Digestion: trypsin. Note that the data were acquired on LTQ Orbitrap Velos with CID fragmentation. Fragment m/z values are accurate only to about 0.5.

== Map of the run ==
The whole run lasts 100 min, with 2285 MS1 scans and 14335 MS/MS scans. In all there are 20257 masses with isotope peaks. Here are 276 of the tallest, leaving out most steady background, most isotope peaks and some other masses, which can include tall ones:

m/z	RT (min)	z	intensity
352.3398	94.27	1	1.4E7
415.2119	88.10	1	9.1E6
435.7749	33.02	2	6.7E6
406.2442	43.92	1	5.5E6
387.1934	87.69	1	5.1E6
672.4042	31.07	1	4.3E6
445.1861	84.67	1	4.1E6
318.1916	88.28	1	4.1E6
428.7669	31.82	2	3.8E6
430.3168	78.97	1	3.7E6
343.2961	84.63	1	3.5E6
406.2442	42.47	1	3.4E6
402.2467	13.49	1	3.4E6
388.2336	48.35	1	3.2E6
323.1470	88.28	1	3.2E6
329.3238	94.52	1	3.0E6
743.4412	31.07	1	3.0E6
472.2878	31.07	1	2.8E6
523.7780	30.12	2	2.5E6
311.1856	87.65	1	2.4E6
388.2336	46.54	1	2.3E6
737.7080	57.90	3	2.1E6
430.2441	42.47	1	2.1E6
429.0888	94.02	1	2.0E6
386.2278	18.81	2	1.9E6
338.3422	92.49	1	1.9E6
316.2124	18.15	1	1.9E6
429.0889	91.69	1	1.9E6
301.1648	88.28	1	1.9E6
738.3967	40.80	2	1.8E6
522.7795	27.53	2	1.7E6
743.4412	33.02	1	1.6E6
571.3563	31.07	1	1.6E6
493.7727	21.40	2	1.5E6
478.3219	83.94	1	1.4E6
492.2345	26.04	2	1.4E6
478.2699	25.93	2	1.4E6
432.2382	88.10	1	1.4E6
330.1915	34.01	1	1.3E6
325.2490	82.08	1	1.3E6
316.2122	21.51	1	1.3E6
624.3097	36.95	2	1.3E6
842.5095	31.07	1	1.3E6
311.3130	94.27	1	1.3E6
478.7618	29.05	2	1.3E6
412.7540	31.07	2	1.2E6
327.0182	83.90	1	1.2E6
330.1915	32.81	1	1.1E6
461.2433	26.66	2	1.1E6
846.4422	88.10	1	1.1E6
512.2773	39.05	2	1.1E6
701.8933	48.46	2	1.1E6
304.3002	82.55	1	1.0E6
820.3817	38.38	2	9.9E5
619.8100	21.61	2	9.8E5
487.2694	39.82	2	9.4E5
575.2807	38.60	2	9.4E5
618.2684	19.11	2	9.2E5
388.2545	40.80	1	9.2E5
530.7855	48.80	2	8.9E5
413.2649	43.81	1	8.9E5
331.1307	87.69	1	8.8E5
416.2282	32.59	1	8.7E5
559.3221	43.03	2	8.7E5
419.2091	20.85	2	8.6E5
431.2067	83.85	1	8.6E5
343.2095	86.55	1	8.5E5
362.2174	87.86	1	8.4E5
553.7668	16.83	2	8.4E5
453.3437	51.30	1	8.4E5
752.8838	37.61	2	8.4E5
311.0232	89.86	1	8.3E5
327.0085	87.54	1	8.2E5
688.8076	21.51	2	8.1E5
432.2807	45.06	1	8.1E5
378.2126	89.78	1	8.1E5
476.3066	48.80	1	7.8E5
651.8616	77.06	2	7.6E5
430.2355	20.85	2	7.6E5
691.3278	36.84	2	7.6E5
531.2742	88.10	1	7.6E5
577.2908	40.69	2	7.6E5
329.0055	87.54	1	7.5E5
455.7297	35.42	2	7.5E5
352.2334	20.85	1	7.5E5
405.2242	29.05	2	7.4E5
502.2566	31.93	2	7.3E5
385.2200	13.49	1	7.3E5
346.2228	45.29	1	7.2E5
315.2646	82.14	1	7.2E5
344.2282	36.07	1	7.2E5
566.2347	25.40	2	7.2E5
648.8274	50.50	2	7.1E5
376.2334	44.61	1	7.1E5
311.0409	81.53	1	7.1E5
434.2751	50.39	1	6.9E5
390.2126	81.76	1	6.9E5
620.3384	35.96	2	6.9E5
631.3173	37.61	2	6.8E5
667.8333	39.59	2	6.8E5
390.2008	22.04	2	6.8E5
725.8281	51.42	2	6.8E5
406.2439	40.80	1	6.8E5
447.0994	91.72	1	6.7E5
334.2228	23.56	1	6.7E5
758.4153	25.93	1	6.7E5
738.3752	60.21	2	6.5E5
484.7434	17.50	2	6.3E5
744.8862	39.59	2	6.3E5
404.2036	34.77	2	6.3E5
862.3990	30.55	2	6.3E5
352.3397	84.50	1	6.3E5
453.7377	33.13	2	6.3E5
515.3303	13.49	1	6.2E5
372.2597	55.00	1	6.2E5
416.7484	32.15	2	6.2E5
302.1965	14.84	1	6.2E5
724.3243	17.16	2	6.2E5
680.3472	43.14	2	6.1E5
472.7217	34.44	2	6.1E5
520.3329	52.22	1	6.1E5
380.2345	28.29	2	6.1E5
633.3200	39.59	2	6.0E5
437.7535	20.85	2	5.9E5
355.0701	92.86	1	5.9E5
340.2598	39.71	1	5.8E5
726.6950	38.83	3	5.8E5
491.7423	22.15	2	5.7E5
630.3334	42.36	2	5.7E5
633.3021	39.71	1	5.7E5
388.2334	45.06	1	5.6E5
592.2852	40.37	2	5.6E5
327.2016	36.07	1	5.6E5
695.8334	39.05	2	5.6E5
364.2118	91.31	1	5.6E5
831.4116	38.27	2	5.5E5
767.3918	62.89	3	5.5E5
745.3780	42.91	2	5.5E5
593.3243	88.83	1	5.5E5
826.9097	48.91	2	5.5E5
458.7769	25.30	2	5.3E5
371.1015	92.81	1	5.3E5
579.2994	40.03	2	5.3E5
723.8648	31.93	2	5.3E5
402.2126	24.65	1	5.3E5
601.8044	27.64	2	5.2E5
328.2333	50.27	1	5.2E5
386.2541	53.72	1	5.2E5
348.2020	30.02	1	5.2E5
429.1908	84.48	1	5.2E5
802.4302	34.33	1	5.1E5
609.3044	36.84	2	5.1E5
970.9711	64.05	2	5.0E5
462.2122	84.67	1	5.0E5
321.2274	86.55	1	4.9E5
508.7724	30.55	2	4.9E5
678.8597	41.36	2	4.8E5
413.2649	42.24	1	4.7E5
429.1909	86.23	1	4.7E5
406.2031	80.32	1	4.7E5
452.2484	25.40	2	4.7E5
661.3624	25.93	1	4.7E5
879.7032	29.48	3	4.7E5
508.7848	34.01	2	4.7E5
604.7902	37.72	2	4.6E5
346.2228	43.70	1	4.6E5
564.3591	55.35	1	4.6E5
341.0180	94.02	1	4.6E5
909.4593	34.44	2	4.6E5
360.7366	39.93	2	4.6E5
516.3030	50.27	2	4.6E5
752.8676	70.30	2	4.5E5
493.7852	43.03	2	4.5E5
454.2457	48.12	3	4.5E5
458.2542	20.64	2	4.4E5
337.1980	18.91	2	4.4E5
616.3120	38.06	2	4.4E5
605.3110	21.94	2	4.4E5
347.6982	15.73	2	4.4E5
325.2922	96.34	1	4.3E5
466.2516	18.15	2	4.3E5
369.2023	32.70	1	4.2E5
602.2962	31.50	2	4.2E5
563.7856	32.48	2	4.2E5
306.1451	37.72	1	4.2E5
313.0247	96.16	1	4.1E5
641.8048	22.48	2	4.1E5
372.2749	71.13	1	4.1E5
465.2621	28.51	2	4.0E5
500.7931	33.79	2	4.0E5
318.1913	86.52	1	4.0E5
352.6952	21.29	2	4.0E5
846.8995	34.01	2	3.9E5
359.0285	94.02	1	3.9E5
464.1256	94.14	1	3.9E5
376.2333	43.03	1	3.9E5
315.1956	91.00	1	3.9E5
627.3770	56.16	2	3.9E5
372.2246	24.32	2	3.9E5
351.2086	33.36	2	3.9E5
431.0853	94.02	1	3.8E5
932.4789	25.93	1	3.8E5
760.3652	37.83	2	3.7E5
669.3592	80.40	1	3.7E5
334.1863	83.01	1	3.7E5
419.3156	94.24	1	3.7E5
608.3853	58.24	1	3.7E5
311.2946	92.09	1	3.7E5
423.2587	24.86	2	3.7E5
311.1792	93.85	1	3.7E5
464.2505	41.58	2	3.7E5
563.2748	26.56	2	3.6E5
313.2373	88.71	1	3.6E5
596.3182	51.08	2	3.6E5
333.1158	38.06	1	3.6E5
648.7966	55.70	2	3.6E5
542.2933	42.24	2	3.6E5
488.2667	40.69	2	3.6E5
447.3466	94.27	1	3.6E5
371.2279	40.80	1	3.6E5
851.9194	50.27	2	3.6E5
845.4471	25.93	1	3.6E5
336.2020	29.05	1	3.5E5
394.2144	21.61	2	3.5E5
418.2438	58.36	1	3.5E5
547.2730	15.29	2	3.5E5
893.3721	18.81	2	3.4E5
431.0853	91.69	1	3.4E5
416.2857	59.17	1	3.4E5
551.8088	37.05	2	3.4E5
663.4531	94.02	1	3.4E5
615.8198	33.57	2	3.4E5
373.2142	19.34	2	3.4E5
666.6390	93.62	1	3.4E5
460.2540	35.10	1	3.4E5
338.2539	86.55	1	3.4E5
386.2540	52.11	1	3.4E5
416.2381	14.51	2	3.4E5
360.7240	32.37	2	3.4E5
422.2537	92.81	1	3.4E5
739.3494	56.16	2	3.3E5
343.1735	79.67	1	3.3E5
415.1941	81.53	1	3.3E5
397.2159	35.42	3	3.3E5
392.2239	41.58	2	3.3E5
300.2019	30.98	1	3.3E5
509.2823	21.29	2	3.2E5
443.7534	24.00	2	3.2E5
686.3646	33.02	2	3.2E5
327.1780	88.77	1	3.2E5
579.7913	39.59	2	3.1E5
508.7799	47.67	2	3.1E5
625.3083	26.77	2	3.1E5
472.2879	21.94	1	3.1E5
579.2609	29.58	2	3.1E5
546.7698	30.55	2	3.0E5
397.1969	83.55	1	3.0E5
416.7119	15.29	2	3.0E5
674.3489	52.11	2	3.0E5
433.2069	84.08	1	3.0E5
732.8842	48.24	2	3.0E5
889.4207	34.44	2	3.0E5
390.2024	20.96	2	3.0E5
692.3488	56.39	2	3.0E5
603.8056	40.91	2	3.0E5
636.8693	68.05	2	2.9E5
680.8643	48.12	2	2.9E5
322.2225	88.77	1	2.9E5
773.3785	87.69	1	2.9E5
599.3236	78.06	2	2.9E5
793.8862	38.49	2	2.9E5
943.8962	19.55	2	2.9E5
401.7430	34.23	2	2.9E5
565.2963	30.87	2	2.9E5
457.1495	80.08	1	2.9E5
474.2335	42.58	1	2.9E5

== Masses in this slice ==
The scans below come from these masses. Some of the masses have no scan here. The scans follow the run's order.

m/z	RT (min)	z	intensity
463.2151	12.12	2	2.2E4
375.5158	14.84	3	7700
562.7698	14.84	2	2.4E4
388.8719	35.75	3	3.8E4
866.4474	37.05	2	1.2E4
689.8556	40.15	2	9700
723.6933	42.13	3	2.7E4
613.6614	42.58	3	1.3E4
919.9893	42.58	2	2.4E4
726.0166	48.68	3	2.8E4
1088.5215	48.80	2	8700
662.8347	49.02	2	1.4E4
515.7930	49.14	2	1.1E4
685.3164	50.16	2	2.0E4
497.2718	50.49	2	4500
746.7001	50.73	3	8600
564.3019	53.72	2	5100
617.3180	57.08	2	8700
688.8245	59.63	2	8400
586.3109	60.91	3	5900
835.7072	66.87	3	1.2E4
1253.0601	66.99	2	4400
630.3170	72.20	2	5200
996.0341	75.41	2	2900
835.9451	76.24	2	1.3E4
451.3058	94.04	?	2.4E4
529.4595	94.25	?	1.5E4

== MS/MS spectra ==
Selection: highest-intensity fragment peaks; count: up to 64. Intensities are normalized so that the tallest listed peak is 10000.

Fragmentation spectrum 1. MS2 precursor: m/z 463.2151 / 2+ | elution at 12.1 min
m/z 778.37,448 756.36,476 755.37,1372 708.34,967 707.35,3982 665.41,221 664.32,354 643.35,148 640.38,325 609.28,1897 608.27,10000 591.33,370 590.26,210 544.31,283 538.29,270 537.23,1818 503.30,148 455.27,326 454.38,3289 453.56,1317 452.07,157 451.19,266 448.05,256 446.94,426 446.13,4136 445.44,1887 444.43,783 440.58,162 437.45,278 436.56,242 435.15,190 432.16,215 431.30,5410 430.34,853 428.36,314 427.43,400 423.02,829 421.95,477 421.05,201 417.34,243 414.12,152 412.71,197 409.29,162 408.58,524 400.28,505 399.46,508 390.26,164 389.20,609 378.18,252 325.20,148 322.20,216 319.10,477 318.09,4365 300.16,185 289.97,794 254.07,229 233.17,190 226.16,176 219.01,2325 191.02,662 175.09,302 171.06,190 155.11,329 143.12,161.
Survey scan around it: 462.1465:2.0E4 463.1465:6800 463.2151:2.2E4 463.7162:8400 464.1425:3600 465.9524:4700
Fragment matches:
y1	175.09
y2	322.20
y3	423.02
y4	537.23
y5	608.27
y6	707.35
y7	778.37
b2	219.01
b3	318.09
b4	389.20
y5-H2O	590.26
y5-NH3	591.33
a2	191.02
parent-H2O 2+	454.38
b4 M+1	390.26
y4 M+1	538.29
y5 M+1	609.28
y6 M+1	708.34
Proposed peptide: M(+15.99)AVANTM(+15.99)R (very strong, 99%)

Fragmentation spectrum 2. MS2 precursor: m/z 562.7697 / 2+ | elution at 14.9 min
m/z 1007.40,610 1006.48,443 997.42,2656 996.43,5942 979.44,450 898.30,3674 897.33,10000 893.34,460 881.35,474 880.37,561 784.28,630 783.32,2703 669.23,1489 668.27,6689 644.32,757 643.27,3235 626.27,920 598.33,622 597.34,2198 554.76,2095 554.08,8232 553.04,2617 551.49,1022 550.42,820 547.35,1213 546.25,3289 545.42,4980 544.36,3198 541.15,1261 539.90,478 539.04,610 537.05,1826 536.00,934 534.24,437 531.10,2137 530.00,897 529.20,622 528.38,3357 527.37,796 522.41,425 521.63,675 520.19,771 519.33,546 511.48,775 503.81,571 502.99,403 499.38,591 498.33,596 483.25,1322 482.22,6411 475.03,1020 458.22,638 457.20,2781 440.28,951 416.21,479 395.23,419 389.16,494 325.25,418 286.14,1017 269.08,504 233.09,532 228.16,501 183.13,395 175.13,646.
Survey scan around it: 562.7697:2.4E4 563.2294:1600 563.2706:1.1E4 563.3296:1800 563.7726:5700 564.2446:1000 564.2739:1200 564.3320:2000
Fragment matches:
y1	175.13
y3	395.23
y4	482.22
y5	597.34
y6	668.27
y7	783.32
y8	897.33
y9	996.43
b2	228.16
b4	457.20
b5	528.38
b6	643.27
b8	893.34
y8-NH3	880.37
y9-NH3	979.44
b3-NH3	325.25
b6-NH3	626.27
b4-NH3 or y8-H2O 2+	440.28
parent-H2O 2+	554.08
b4 M+1	458.22
y4 M+1	483.25
b5 M+1	529.20
y5 M+1	598.33
b6 M+1	644.32
y6 M+1	669.23
y7 M+1	784.28
y8 M+1	898.30
y9 M+1	997.42
Proposed peptide: KVNDADSYGR (very strong, 99%)

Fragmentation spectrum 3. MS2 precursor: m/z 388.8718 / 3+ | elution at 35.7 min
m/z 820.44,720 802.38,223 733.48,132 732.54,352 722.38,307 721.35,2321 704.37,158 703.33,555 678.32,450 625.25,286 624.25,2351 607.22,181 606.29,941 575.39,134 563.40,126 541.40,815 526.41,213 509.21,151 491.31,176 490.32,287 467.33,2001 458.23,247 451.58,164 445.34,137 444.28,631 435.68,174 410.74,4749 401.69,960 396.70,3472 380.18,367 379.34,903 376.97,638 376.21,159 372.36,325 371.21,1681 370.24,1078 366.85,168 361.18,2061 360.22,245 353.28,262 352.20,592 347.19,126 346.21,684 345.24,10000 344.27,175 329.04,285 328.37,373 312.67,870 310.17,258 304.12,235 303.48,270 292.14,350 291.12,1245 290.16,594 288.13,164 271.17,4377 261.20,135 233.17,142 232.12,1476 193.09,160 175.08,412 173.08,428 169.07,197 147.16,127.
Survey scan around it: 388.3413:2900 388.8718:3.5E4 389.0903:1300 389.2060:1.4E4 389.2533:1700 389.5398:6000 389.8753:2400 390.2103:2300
Fragment matches:
y1	175.08
y2	232.12
y3	345.24
y4	444.28
y5	541.40
y5 2+	271.17
b5	624.25
b5 2+	312.67
b6	721.35
b6 2+	361.18
b7	820.44
b7 2+	410.74
b8 2+	467.33
b5-H2O	606.29
b6-H2O	703.33
b6-H2O 2+	352.20
b7-H2O	802.38
b7-H2O 2+	401.69
b8-H2O 2+	458.23
y4 M+1	445.34
b5-H2O M+1	607.22
b5 M+1	625.25
b6-H2O M+1	704.37
b6 M+1	722.38
Proposed peptide: EHELDPVIGR (very strong, 99%)

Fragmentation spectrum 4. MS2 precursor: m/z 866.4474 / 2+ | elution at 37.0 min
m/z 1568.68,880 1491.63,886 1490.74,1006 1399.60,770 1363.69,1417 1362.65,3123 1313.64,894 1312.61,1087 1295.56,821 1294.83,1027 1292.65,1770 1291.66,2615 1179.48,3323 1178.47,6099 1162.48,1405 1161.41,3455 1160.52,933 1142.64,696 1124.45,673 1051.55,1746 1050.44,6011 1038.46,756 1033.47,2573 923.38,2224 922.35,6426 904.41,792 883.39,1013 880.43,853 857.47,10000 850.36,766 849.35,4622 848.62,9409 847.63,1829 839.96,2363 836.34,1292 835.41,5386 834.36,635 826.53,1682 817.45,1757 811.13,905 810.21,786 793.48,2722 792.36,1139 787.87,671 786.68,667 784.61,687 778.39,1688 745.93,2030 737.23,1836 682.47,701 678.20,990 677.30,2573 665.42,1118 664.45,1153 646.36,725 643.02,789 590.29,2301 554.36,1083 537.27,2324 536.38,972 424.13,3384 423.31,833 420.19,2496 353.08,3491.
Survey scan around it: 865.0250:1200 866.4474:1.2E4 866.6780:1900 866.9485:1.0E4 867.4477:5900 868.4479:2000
Fragment matches:
y4	420.19
y6	590.29
y7	677.30
y8	778.39
y9	835.41
y10	922.35
y11	1050.44
y12	1178.47
y13	1291.66
y13 2+	646.36
y14	1362.65
y15	1490.74
y15 2+	745.93
b5	554.36
b6	682.47
b11	1142.64
b13	1312.61
b14	1399.60
y9-H2O	817.45
y10-H2O	904.41
y11-NH3	1033.47
y12-H2O	1160.52
b3-NH3	353.08
b4-H2O	423.31
b4-NH3	424.13
b5-H2O	536.38
b5-NH3	537.27
b6-H2O	664.45
b7-H2O	792.36
b8-NH3	880.43
b10-NH3	1038.46
b11-H2O	1124.45
b13-NH3	1295.56
b16-NH3	1568.68
b7-NH3 or y16-H2O 2+	793.48
parent-H2O 2+	857.47
y7 M+1	678.20
y9 M+1	836.34
y10 M+1	923.38
y11 M+1	1051.55
y12 M+1	1179.48
y13 M+1	1292.65
b13 M+1	1313.64
y14 M+1	1363.69
y15 M+1	1491.63
Proposed peptide: QLQALQQSGTSGLSADK (very strong, 99%)

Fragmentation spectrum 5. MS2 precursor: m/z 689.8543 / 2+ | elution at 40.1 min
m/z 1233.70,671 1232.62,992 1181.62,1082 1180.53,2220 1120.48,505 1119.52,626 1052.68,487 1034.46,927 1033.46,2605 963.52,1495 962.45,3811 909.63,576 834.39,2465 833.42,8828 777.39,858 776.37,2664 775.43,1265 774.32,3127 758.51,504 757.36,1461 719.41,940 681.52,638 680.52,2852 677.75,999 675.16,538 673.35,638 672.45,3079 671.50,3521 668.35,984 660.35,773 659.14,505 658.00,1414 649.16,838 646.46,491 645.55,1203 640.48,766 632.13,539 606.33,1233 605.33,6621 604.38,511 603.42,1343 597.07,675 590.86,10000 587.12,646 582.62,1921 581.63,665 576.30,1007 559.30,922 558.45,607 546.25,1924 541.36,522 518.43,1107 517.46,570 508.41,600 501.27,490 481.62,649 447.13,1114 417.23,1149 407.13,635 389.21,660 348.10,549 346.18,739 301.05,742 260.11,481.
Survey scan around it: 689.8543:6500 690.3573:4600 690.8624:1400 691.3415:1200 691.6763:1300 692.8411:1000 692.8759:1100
Fragment matches:
y2	260.11
y3	407.13
y5	605.33
y6	719.41
y7	776.37
y8	833.42
y9	962.45
y9 2+	481.62
y10	1033.46
y10 2+	517.46
y11	1180.53
y11 2+	590.86
y12 2+	640.48
b3	346.18
b4	417.23
b5	546.25
b6	603.42
b7	660.35
b8	774.32
b11	1119.52
b12	1232.62
b8-NH3	757.36
b6 M+1	604.38
y5 M+1	606.33
b8 M+1	775.43
y7 M+1	777.39
y8 M+1	834.39
y9 M+1	963.52
y10 M+1	1034.46
b11 M+1	1120.48
y11 M+1	1181.62
b12 M+1	1233.70
Proposed peptide: VVFAEGGNPTM(+15.99)LK (very strong, 99%)

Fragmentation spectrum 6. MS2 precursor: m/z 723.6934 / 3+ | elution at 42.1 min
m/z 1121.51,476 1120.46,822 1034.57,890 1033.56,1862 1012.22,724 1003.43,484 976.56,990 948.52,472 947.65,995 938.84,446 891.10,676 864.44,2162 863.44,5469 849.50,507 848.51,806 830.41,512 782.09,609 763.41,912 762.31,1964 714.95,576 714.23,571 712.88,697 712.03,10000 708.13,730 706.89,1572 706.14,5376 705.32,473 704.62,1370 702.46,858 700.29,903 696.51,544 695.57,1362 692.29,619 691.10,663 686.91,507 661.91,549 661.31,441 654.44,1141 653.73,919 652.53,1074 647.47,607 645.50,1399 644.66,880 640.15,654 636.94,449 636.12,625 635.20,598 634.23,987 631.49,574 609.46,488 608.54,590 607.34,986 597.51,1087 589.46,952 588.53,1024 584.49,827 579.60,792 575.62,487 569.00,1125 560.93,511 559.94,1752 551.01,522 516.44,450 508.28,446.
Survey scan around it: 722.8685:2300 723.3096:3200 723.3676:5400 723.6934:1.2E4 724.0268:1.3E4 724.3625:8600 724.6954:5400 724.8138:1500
Fragment matches:
y5	647.47
y6	762.31
y7	863.44
y8	976.56
y9	1033.56
y10	1120.46
y12 2+	661.31
y14 2+	782.09
b4	508.28
b5	607.34
b7	848.51
b10 2+	569.00
b11 2+	597.51
b13 2+	704.62
b16 2+	891.10
y12-H2O 2+	652.53
b6-H2O	702.46
b10-H2O 2+	559.94
b11-H2O 2+	588.53
b13-H2O 2+	695.57
b17 2+ or y17-H2O 2+	947.65
y6 M+1	763.41
b7 M+1	849.50
y7 M+1	864.44
y9 M+1	1034.57
y10 M+1	1121.51
Proposed peptide: EQHIVIQSNSGLTDEEIEK (very strong, 99%)

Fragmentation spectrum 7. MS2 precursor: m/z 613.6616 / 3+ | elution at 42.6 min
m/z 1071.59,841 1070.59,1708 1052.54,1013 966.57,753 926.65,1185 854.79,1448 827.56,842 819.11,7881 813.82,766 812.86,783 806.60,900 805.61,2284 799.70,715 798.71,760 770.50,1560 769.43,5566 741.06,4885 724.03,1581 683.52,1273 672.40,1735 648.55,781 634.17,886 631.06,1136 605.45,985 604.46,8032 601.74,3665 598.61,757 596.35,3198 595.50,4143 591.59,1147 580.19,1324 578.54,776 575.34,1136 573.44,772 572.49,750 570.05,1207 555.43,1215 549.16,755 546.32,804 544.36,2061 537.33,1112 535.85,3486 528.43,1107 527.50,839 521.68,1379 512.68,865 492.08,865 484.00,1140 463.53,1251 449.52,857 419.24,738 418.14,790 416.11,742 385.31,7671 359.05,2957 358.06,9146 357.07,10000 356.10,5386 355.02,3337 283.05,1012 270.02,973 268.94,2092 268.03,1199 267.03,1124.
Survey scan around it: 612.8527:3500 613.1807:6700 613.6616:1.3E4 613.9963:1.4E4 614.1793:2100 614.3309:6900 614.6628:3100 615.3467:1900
Fragment matches:
y5	544.36
y7	672.40
y8	769.43
y8 2+	385.31
y12 2+	528.43
b6	555.43
b12	1070.59
b12 2+	535.85
b15 2+	648.55
y11-H2O	966.57
b6-H2O	537.33
b12-H2O	1052.54
b13-H2O 2+	575.34
b7 or y15-H2O 2+	683.52
y8 M+1	770.50
b12 M+1	1071.59
Proposed peptide: IAGVDVQTAGGTPGAGAQIR (strong, 90%)

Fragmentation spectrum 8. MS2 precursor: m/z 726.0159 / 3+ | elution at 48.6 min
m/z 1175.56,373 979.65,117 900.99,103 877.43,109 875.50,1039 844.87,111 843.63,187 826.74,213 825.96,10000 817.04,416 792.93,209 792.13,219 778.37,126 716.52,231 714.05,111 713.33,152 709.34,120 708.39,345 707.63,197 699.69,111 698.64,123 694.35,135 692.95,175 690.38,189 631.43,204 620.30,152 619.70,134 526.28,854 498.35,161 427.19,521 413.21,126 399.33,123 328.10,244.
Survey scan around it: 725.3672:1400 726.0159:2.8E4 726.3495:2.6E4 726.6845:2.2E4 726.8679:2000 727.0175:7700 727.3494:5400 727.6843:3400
Fragment matches:
y6	631.43
y15 2+	825.96
y16 2+	875.50
b3	328.10
b4	427.19
b5	526.28
y15-H2O 2+	817.04
Proposed peptide: VDIVVPQDNM(+15.99)GDVM(+15.99)GQVTAR (strong, 90%)

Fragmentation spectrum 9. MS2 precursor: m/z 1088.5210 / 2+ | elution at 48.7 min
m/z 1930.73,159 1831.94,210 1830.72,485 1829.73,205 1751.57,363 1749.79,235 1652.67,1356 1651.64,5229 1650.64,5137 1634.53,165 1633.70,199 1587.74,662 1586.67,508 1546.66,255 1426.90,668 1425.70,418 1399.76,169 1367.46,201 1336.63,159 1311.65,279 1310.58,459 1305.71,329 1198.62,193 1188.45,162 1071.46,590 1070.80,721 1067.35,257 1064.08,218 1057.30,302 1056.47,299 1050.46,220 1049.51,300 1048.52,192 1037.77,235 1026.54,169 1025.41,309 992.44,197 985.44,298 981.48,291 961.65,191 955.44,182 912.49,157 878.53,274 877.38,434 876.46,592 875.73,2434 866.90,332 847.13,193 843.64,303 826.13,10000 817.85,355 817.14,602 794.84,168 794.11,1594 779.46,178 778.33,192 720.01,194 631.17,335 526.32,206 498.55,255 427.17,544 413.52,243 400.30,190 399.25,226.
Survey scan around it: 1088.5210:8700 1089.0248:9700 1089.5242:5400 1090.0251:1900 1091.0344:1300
Same neutral mass as scan 8, in a different charge state and at about the same time. Recurring here: that scan's b4, b5, y6, y15 2+ and y16 2+.
Fragment matches:
y6	631.17
y7	778.33
y9	992.44
y10	1049.51
y12	1310.58
y13	1425.70
y15	1650.64
y15 2+	826.13
y16	1749.79
y16 2+	875.73
y18 2+	981.48
b4	427.17
b5	526.32
b17	1829.73
b18	1930.73
y17-H2O	1830.72
a4	399.25
y10 M+1	1050.46
y12 M+1	1311.65
y15 M+1	1651.64
Proposed peptide: VDIVVPQDNM(+15.99)GDVM(+15.99)GQVTAR (very strong, 99%)

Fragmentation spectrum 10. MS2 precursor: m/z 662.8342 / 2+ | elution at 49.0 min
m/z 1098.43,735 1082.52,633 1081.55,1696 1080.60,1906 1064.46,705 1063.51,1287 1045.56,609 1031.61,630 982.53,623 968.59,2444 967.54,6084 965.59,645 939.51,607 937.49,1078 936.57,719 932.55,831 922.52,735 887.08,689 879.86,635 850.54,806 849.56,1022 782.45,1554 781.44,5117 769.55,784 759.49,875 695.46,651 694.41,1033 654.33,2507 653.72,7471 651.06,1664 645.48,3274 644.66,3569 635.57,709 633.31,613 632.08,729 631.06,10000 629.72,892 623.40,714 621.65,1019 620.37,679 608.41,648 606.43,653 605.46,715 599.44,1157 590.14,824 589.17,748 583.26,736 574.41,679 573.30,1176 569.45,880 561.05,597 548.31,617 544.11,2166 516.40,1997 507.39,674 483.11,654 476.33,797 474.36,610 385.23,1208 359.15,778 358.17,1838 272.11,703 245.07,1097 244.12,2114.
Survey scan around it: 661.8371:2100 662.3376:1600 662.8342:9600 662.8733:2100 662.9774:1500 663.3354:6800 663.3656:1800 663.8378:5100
Fragment matches:
y2	244.12
y6	694.41
y7	781.44
y8	967.54
y9	1080.60
b2	245.07
b3	358.17
b8	982.53
b9	1081.55
b9-H2O or y9-NH3	1063.51
parent-H2O 2+	653.72
y7 M+1	782.45
y8 M+1	968.59
b9 M+1	1082.52
Proposed peptide: M(+15.99)PLWSSYTVPK (very strong, 99%)

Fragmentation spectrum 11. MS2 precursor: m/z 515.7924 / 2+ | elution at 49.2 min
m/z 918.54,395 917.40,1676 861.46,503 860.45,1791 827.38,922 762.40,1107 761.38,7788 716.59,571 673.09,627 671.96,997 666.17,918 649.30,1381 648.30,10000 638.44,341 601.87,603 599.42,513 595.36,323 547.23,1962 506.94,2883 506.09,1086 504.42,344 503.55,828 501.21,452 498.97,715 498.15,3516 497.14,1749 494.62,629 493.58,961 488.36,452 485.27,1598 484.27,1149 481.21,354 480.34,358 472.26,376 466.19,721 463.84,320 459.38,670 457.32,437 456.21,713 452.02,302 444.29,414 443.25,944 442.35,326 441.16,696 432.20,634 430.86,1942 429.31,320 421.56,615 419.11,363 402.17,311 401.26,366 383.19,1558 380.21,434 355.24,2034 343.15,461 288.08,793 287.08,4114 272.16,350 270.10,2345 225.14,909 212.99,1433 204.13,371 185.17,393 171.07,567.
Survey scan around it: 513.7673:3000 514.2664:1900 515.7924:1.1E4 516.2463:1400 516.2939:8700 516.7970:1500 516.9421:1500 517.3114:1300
Fragment matches:
y2	204.13
y4	432.20
y5	547.23
y6	648.30
y7	761.38
y8	860.45
y8 2+	430.86
y9	917.40
b2	171.07
b3	270.10
b4	383.19
b5	484.27
b6	599.42
b8	827.38
b5-H2O	466.19
a4	355.24
parent-H2O 2+	506.94
y6 M+1	649.30
y7 M+1	762.40
y8 M+1	861.46
y9 M+1	918.54
Proposed peptide: LGVITDLDGK (very strong, 99%)

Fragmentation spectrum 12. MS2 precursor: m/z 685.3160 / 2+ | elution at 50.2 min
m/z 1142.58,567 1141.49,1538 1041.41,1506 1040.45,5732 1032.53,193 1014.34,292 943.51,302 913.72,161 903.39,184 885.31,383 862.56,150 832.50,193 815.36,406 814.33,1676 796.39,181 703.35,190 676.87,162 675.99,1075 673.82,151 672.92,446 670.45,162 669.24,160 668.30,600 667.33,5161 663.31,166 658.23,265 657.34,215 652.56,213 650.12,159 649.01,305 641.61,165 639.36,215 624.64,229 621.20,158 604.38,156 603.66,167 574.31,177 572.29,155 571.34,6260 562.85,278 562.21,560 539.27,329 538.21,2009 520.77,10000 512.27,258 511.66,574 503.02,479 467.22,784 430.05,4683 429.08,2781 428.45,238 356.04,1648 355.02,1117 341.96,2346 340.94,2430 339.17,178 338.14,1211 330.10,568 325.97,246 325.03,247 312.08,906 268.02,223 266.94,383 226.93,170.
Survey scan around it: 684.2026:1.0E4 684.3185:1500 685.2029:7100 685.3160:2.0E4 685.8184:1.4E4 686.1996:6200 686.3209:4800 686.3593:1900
Fragment matches:
y2	338.14
y3	467.22
y4	538.21
y6	814.33
y7	943.51
y8	1040.45
y8 2+	520.77
y9	1141.49
y9 2+	571.34
b3	330.10
b8	903.39
y8-H2O 2+	511.66
y9-H2O 2+	562.21
b3-H2O	312.08
b6-H2O	667.33
b8-H2O	885.31
b9-H2O	1014.34
a6	657.34
parent-H2O 2+	675.99
y4 M+1	539.27
y6 M+1	815.36
y8 M+1	1041.41
y9 M+1	1142.58
Proposed peptide: EVTPEEFAEYR (strong, 85%) / EVTPEFEAEYR (very weak, 15%)

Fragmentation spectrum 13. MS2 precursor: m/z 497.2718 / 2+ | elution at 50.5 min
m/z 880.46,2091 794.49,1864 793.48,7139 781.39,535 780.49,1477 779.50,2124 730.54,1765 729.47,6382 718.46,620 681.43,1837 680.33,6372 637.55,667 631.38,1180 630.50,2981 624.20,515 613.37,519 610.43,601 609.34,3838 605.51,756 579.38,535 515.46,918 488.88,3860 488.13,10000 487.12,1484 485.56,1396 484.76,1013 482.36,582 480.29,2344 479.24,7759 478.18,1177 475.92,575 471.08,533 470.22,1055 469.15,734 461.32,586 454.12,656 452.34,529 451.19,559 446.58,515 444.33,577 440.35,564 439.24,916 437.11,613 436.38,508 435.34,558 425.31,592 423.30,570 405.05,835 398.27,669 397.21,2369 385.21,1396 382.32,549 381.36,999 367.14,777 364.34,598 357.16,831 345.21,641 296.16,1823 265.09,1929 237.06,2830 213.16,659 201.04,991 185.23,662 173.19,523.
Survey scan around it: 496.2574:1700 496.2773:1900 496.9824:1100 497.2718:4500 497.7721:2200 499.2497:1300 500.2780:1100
Fragment matches:
y3	345.21
y5	515.46
y6	630.50
y7	729.47
b2	265.09
b3	364.34
b4	479.24
y6-NH3	613.37
b4-H2O	461.32
a2	237.06
parent-H2O 2+	488.13
b4 M+1	480.29
y7 M+1	730.54
Proposed peptide: TYVDGLIGR (moderate, 65%)

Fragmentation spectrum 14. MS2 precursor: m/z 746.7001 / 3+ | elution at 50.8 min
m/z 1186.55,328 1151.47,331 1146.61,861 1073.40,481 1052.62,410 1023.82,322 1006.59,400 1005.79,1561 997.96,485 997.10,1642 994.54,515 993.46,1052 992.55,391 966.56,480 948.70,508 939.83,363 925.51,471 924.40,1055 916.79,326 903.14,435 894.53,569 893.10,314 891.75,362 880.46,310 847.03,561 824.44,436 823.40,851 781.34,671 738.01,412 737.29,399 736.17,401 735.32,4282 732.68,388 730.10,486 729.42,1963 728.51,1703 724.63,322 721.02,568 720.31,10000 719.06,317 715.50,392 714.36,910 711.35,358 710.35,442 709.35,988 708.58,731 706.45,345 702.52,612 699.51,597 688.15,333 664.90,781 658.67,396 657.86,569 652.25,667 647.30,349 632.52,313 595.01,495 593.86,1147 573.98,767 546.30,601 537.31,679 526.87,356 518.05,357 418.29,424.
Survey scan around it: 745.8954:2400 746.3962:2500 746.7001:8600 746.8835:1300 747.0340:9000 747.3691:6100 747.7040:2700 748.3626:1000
Fragment matches:
y4	418.29
y5	546.30
y6	709.35
y7	823.40
y8	924.40
y9 2+	526.87
y17 2+	1005.79
b6	728.51
b9	1073.40
b9 2+	537.31
b10	1186.55
b10 2+	593.86
b11 2+	657.86
b14 2+	847.03
y7 M+1	824.44
y8 M+1	925.51
Proposed peptide: DINDNRPTFLQTNYQGSVR (very strong, 99%)

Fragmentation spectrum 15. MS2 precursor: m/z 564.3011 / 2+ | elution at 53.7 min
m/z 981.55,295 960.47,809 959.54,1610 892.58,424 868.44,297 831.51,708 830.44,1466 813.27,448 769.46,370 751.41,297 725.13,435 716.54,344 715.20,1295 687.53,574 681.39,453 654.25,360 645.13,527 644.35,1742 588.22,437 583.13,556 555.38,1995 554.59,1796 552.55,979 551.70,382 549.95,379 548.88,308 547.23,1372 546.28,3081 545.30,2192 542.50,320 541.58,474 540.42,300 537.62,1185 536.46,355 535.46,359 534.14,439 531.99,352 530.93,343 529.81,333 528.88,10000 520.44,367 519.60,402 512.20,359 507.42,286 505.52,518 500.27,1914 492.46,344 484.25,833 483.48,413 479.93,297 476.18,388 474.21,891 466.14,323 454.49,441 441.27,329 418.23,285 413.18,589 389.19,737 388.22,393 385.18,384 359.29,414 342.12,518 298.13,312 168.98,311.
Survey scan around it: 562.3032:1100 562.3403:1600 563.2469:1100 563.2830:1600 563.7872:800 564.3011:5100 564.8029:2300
Fragment matches:
y3	359.29
y4	474.21
y5	545.30
y6	644.35
y7	715.20
y8	830.44
y9	959.54
y10 2+	528.88
b2	168.98
b3	298.13
b4	413.18
b5	484.25
b6	583.13
b7	654.25
b8	769.46
b9	868.44
b10	981.55
b5-H2O	466.14
b8-H2O	751.41
a4	385.18
parent-H2O 2+	555.38
y8 M+1	831.51
y9 M+1	960.47
Proposed peptide: APEDAVADVLK (very strong, 99%)

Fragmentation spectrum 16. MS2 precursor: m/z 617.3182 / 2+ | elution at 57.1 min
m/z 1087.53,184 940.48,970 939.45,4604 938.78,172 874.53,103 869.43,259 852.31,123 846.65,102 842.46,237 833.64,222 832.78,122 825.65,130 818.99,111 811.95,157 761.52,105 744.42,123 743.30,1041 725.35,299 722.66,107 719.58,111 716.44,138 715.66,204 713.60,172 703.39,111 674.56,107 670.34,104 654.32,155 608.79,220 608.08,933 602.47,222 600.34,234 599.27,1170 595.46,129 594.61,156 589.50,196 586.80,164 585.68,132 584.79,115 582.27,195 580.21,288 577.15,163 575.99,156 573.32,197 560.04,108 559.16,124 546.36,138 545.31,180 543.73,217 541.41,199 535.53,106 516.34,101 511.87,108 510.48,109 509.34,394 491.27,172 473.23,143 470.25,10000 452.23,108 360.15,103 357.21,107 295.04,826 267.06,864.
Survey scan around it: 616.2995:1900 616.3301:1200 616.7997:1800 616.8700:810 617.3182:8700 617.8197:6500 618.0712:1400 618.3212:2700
Fragment matches:
y5	509.34
y6	580.21
y7	743.30
y8	842.46
y9	939.45
y9 2+	470.25
y10 2+	543.73
b2	295.04
b8	869.43
b9	940.48
a2	267.06
parent-H2O 2+	608.08
y5 M+1	510.48
y7 M+1	744.42
Proposed peptide: FFPVYAGSAFK (very strong, 99%)

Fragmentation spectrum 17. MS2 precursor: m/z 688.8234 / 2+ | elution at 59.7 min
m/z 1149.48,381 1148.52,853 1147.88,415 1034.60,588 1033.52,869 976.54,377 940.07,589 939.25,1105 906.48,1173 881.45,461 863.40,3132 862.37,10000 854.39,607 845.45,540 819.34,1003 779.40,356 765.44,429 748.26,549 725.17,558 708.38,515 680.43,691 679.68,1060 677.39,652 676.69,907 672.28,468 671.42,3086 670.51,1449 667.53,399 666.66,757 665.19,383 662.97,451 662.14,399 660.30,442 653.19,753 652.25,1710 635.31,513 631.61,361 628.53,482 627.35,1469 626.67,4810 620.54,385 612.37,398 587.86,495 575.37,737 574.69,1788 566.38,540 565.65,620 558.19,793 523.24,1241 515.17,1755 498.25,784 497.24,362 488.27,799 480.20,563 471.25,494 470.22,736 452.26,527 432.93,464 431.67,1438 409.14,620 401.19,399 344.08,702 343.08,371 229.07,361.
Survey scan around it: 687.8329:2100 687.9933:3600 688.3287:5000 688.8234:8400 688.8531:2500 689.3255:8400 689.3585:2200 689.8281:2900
Fragment matches:
y3	409.14
y4	523.24
y5	652.25
y6	765.44
y7	862.37
y7 2+	431.67
y8	976.54
y9	1033.52
y10	1148.52
y10 2+	574.69
b2	229.07
b3	344.08
b4	401.19
b5	515.17
b6	612.37
b8	854.39
y5-NH3	635.31
y6-NH3	748.26
y7-NH3	845.45
b5-H2O	497.24
b5-NH3	498.25
b7-NH3	708.38
parent-H2O 2+	679.68
y5 M+1	653.19
y7 M+1	863.40
y9 M+1	1034.60
y10 M+1	1149.48
Proposed peptide: DLDGNPIENSFR (very strong, 99%)

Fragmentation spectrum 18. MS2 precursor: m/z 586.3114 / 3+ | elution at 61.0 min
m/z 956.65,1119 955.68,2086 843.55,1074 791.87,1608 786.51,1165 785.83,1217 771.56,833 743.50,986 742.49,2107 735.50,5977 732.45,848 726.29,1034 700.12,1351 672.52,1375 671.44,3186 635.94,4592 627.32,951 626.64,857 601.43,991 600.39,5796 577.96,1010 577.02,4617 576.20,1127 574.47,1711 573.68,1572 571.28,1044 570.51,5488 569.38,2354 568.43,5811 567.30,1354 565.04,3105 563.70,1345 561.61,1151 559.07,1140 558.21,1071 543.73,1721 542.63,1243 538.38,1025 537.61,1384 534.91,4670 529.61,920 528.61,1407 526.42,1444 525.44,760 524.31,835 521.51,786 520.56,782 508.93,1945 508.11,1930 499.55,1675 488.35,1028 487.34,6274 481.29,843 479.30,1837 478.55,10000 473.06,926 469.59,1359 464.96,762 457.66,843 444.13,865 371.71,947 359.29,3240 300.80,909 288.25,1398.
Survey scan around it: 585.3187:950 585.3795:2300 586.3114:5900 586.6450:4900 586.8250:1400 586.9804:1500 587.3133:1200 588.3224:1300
Fragment matches:
y2	288.25
y3	359.29
y4	487.34
y5	600.39
y6	671.44
y7	742.49
y8	843.55
y9 2+	478.55
b6	558.21
b9 2+	457.66
b11 2+	543.73
b13 2+	635.94
b14 2+	700.12
b15 2+	735.50
b16 2+	791.87
b11-H2O 2+	534.91
b12-H2O 2+	570.51
y4 M+1	488.35
y5 M+1	601.43
y6 M+1	672.52
y7 M+1	743.50
Proposed peptide: DAGANEKDLTAAIQALR (very strong, 99%)

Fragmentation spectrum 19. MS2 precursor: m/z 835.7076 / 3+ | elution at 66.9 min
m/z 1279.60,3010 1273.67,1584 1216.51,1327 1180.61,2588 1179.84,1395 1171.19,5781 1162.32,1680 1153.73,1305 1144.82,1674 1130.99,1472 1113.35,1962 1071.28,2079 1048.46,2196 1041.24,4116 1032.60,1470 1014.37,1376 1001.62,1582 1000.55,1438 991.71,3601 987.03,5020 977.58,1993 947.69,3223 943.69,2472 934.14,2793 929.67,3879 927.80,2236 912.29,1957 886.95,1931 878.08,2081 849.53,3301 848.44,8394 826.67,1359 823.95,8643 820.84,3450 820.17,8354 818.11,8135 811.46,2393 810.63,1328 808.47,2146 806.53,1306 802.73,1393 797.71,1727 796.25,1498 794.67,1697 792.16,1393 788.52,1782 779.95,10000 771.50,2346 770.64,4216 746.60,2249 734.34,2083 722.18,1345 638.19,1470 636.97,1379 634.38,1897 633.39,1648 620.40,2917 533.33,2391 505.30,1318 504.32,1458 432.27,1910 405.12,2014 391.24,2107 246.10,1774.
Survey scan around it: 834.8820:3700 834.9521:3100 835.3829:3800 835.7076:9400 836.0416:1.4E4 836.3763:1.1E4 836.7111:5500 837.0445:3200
Fragment matches:
y2	246.10
y4	533.33
y5	620.40
y7	848.44
y8	947.69
y9	1048.46
y15 2+	797.71
y18 2+	1000.55
b8	912.29
b15 2+	779.95
b17 2+	886.95
b18 2+	943.69
b19 2+	987.03
y12-NH3	1273.67
y15-H2O 2+	788.52
b17-H2O 2+	878.08
b22-H2O 2+	1171.19
b12 2+ or y12-H2O 2+	636.97
y22 2+ or b22 2+	1179.84
y7 M+1	849.53
Proposed peptide: M(+15.99)DGSVENYTSDGANTVDLSWTVK (very strong, 99%)

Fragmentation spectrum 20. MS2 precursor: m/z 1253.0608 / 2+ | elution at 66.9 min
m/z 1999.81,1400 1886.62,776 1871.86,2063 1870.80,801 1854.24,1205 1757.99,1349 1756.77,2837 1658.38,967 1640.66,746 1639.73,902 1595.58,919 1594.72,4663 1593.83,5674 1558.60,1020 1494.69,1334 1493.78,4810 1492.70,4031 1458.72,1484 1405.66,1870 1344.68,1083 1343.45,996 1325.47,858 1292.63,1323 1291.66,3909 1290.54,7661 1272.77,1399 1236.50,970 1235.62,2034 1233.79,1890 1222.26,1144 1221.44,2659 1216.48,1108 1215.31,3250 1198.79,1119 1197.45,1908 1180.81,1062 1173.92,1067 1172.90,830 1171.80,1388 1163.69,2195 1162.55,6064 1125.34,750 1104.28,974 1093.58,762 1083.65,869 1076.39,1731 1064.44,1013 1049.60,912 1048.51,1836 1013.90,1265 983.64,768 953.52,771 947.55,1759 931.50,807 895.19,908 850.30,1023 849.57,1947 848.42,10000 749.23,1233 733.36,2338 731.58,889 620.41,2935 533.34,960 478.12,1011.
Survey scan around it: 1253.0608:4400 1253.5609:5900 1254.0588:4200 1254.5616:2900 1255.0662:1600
Same neutral mass as scan 19, at another charge and at about the same time. Recurring here: scan 19's y4, y5, y7, y8 and y9.
Fragment matches:
y4	533.34
y5	620.41
y6	733.36
y7	848.42
y8	947.55
y9	1048.51
y10	1162.55
y12	1290.54
y13	1405.66
y14	1492.70
y15	1593.83
y16	1756.77
y17	1870.80
y18	1999.81
y20 2+	1093.58
b7	749.23
b11	1215.31
b13	1343.45
b15	1558.60
b8-NH3	895.19
b11-H2O	1197.45
b13-H2O	1325.47
a5	478.12
y7 M+1	849.57
y9 M+1	1049.60
y10 M+1	1163.69
b11 M+1	1216.48
y12 M+1	1291.66
y15 M+1	1594.72
Proposed peptide: M(+15.99)DGSVENYTSDGANTVDLSWTVK (very strong, 99%)

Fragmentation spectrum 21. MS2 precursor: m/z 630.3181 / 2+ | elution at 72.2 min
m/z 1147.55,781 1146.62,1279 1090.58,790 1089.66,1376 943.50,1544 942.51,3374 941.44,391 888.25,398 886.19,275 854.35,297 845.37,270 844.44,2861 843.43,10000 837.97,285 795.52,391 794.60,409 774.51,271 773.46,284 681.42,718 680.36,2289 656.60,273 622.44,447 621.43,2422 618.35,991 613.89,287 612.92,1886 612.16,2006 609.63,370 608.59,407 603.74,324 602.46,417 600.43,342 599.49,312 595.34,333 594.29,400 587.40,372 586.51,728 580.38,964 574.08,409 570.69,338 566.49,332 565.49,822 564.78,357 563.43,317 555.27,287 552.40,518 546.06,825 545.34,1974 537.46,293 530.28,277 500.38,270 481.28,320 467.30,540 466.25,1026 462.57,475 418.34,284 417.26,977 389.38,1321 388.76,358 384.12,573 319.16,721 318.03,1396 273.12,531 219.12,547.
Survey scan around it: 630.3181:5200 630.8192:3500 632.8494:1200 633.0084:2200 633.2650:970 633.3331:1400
Fragment matches:
y3	319.16
y4	466.25
y6	680.36
y7	843.43
y8	942.51
y9	1089.66
y9 2+	545.34
y10	1146.62
b3	318.03
b4	417.26
b5	580.38
b7	794.60
b8	941.44
a4	389.38
a5	552.40
parent-H2O 2+	621.43
b4 M+1	418.34
y6 M+1	681.42
y7 M+1	844.44
y8 M+1	943.50
y9 M+1	1090.58
y10 M+1	1147.55
Proposed peptide: IGFVYDVFGDK (very strong, 99%)

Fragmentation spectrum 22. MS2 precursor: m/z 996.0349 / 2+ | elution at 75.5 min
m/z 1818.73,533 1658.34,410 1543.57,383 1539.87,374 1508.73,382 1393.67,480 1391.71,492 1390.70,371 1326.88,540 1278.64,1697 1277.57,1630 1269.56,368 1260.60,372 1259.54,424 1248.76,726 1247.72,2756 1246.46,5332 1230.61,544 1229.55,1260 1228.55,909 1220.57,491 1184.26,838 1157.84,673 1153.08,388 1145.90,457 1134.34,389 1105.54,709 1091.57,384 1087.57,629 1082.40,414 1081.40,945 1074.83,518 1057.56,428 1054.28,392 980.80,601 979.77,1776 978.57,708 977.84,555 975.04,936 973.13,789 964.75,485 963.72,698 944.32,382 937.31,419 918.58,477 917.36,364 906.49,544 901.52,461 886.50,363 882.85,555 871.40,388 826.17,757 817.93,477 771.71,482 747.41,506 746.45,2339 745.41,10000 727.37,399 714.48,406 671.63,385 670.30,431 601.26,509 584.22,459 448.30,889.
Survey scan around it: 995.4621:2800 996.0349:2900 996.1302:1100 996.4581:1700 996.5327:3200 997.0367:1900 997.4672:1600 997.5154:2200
Fragment matches:
y4	448.30
y7	745.41
y9	901.52
y11	1105.54
y12	1220.57
y13	1277.57
y14	1390.70
b5	601.26
b6	714.48
b8	886.50
b12	1246.46
y7-H2O	727.37
y11-H2O	1087.57
y13-H2O	1259.54
b5-NH3	584.22
b12-H2O	1228.55
b12-NH3	1229.55
y7 M+1	746.45
b12-NH3 M+1	1230.61
Proposed peptide: NLILFLGDGM(+15.99)GVPTVTATR (very strong, 99%)

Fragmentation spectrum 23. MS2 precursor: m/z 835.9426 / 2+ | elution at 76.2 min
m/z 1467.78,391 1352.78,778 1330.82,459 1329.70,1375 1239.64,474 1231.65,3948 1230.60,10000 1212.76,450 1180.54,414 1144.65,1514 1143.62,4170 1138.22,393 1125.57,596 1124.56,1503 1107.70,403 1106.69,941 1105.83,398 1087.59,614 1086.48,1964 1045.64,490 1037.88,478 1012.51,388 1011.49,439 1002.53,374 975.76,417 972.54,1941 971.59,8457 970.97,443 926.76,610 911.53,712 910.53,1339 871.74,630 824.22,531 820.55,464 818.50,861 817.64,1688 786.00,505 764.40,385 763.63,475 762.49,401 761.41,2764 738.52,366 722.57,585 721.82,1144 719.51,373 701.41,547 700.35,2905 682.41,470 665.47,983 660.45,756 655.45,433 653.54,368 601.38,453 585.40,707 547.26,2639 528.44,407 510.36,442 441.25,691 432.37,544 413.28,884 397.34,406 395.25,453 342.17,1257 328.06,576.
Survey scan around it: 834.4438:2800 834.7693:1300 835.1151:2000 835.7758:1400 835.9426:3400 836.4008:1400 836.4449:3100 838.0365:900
Fragment matches:
y4	432.37
y5	547.26
y6	660.45
y7	761.41
y9	971.59
y10	1086.48
y11	1143.62
y12	1230.60
y13	1329.70
y13 2+	665.47
y14 2+	721.82
b3	342.17
b4	441.25
b5	528.44
b6	585.40
b7	700.35
b9	910.53
b10	1011.49
b11	1124.56
b12	1239.64
b13	1352.78
b14	1467.78
b5-H2O	510.36
b7-H2O	682.41
b11-H2O	1106.69
a4	413.28
b7 M+1	701.41
y7 M+1	762.49
b9 M+1	911.53
y9 M+1	972.54
y10 M+1	1087.59
b11-H2O M+1	1107.70
y11 M+1	1144.65
y12 M+1	1231.65
y13 M+1	1330.82
Proposed peptide: IDLVSGDPITIDLDGK (very strong, 99%)

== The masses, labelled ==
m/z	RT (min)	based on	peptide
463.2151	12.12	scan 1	M(+15.99)AVANTM(+15.99)R
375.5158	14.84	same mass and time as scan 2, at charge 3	KVNDADSYGR
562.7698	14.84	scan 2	KVNDADSYGR
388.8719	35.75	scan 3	EHELDPVIGR
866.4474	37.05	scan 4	QLQALQQSGTSGLSADK
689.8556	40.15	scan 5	VVFAEGGNPTM(+15.99)LK
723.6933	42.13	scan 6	EQHIVIQSNSGLTDEEIEK
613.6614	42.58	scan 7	IAGVDVQTAGGTPGAGAQIR
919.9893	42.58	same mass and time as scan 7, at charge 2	IAGVDVQTAGGTPGAGAQIR
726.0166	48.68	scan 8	VDIVVPQDNM(+15.99)GDVM(+15.99)GQVTAR
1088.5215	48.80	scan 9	VDIVVPQDNM(+15.99)GDVM(+15.99)GQVTAR
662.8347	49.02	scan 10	M(+15.99)PLWSSYTVPK
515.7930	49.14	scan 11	LGVITDLDGK
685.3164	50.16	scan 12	EVTPEEFAEYR
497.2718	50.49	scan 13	TYVDGLIGR (uncertain)
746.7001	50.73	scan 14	DINDNRPTFLQTNYQGSVR
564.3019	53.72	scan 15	APEDAVADVLK
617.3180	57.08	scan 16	FFPVYAGSAFK
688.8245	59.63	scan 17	DLDGNPIENSFR
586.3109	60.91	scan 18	DAGANEKDLTAAIQALR
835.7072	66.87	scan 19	M(+15.99)DGSVENYTSDGANTVDLSWTVK
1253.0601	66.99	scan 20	M(+15.99)DGSVENYTSDGANTVDLSWTVK
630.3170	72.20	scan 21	IGFVYDVFGDK
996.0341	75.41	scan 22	NLILFLGDGM(+15.99)GVPTVTATR
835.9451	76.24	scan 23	IDLVSGDPITIDLDGK
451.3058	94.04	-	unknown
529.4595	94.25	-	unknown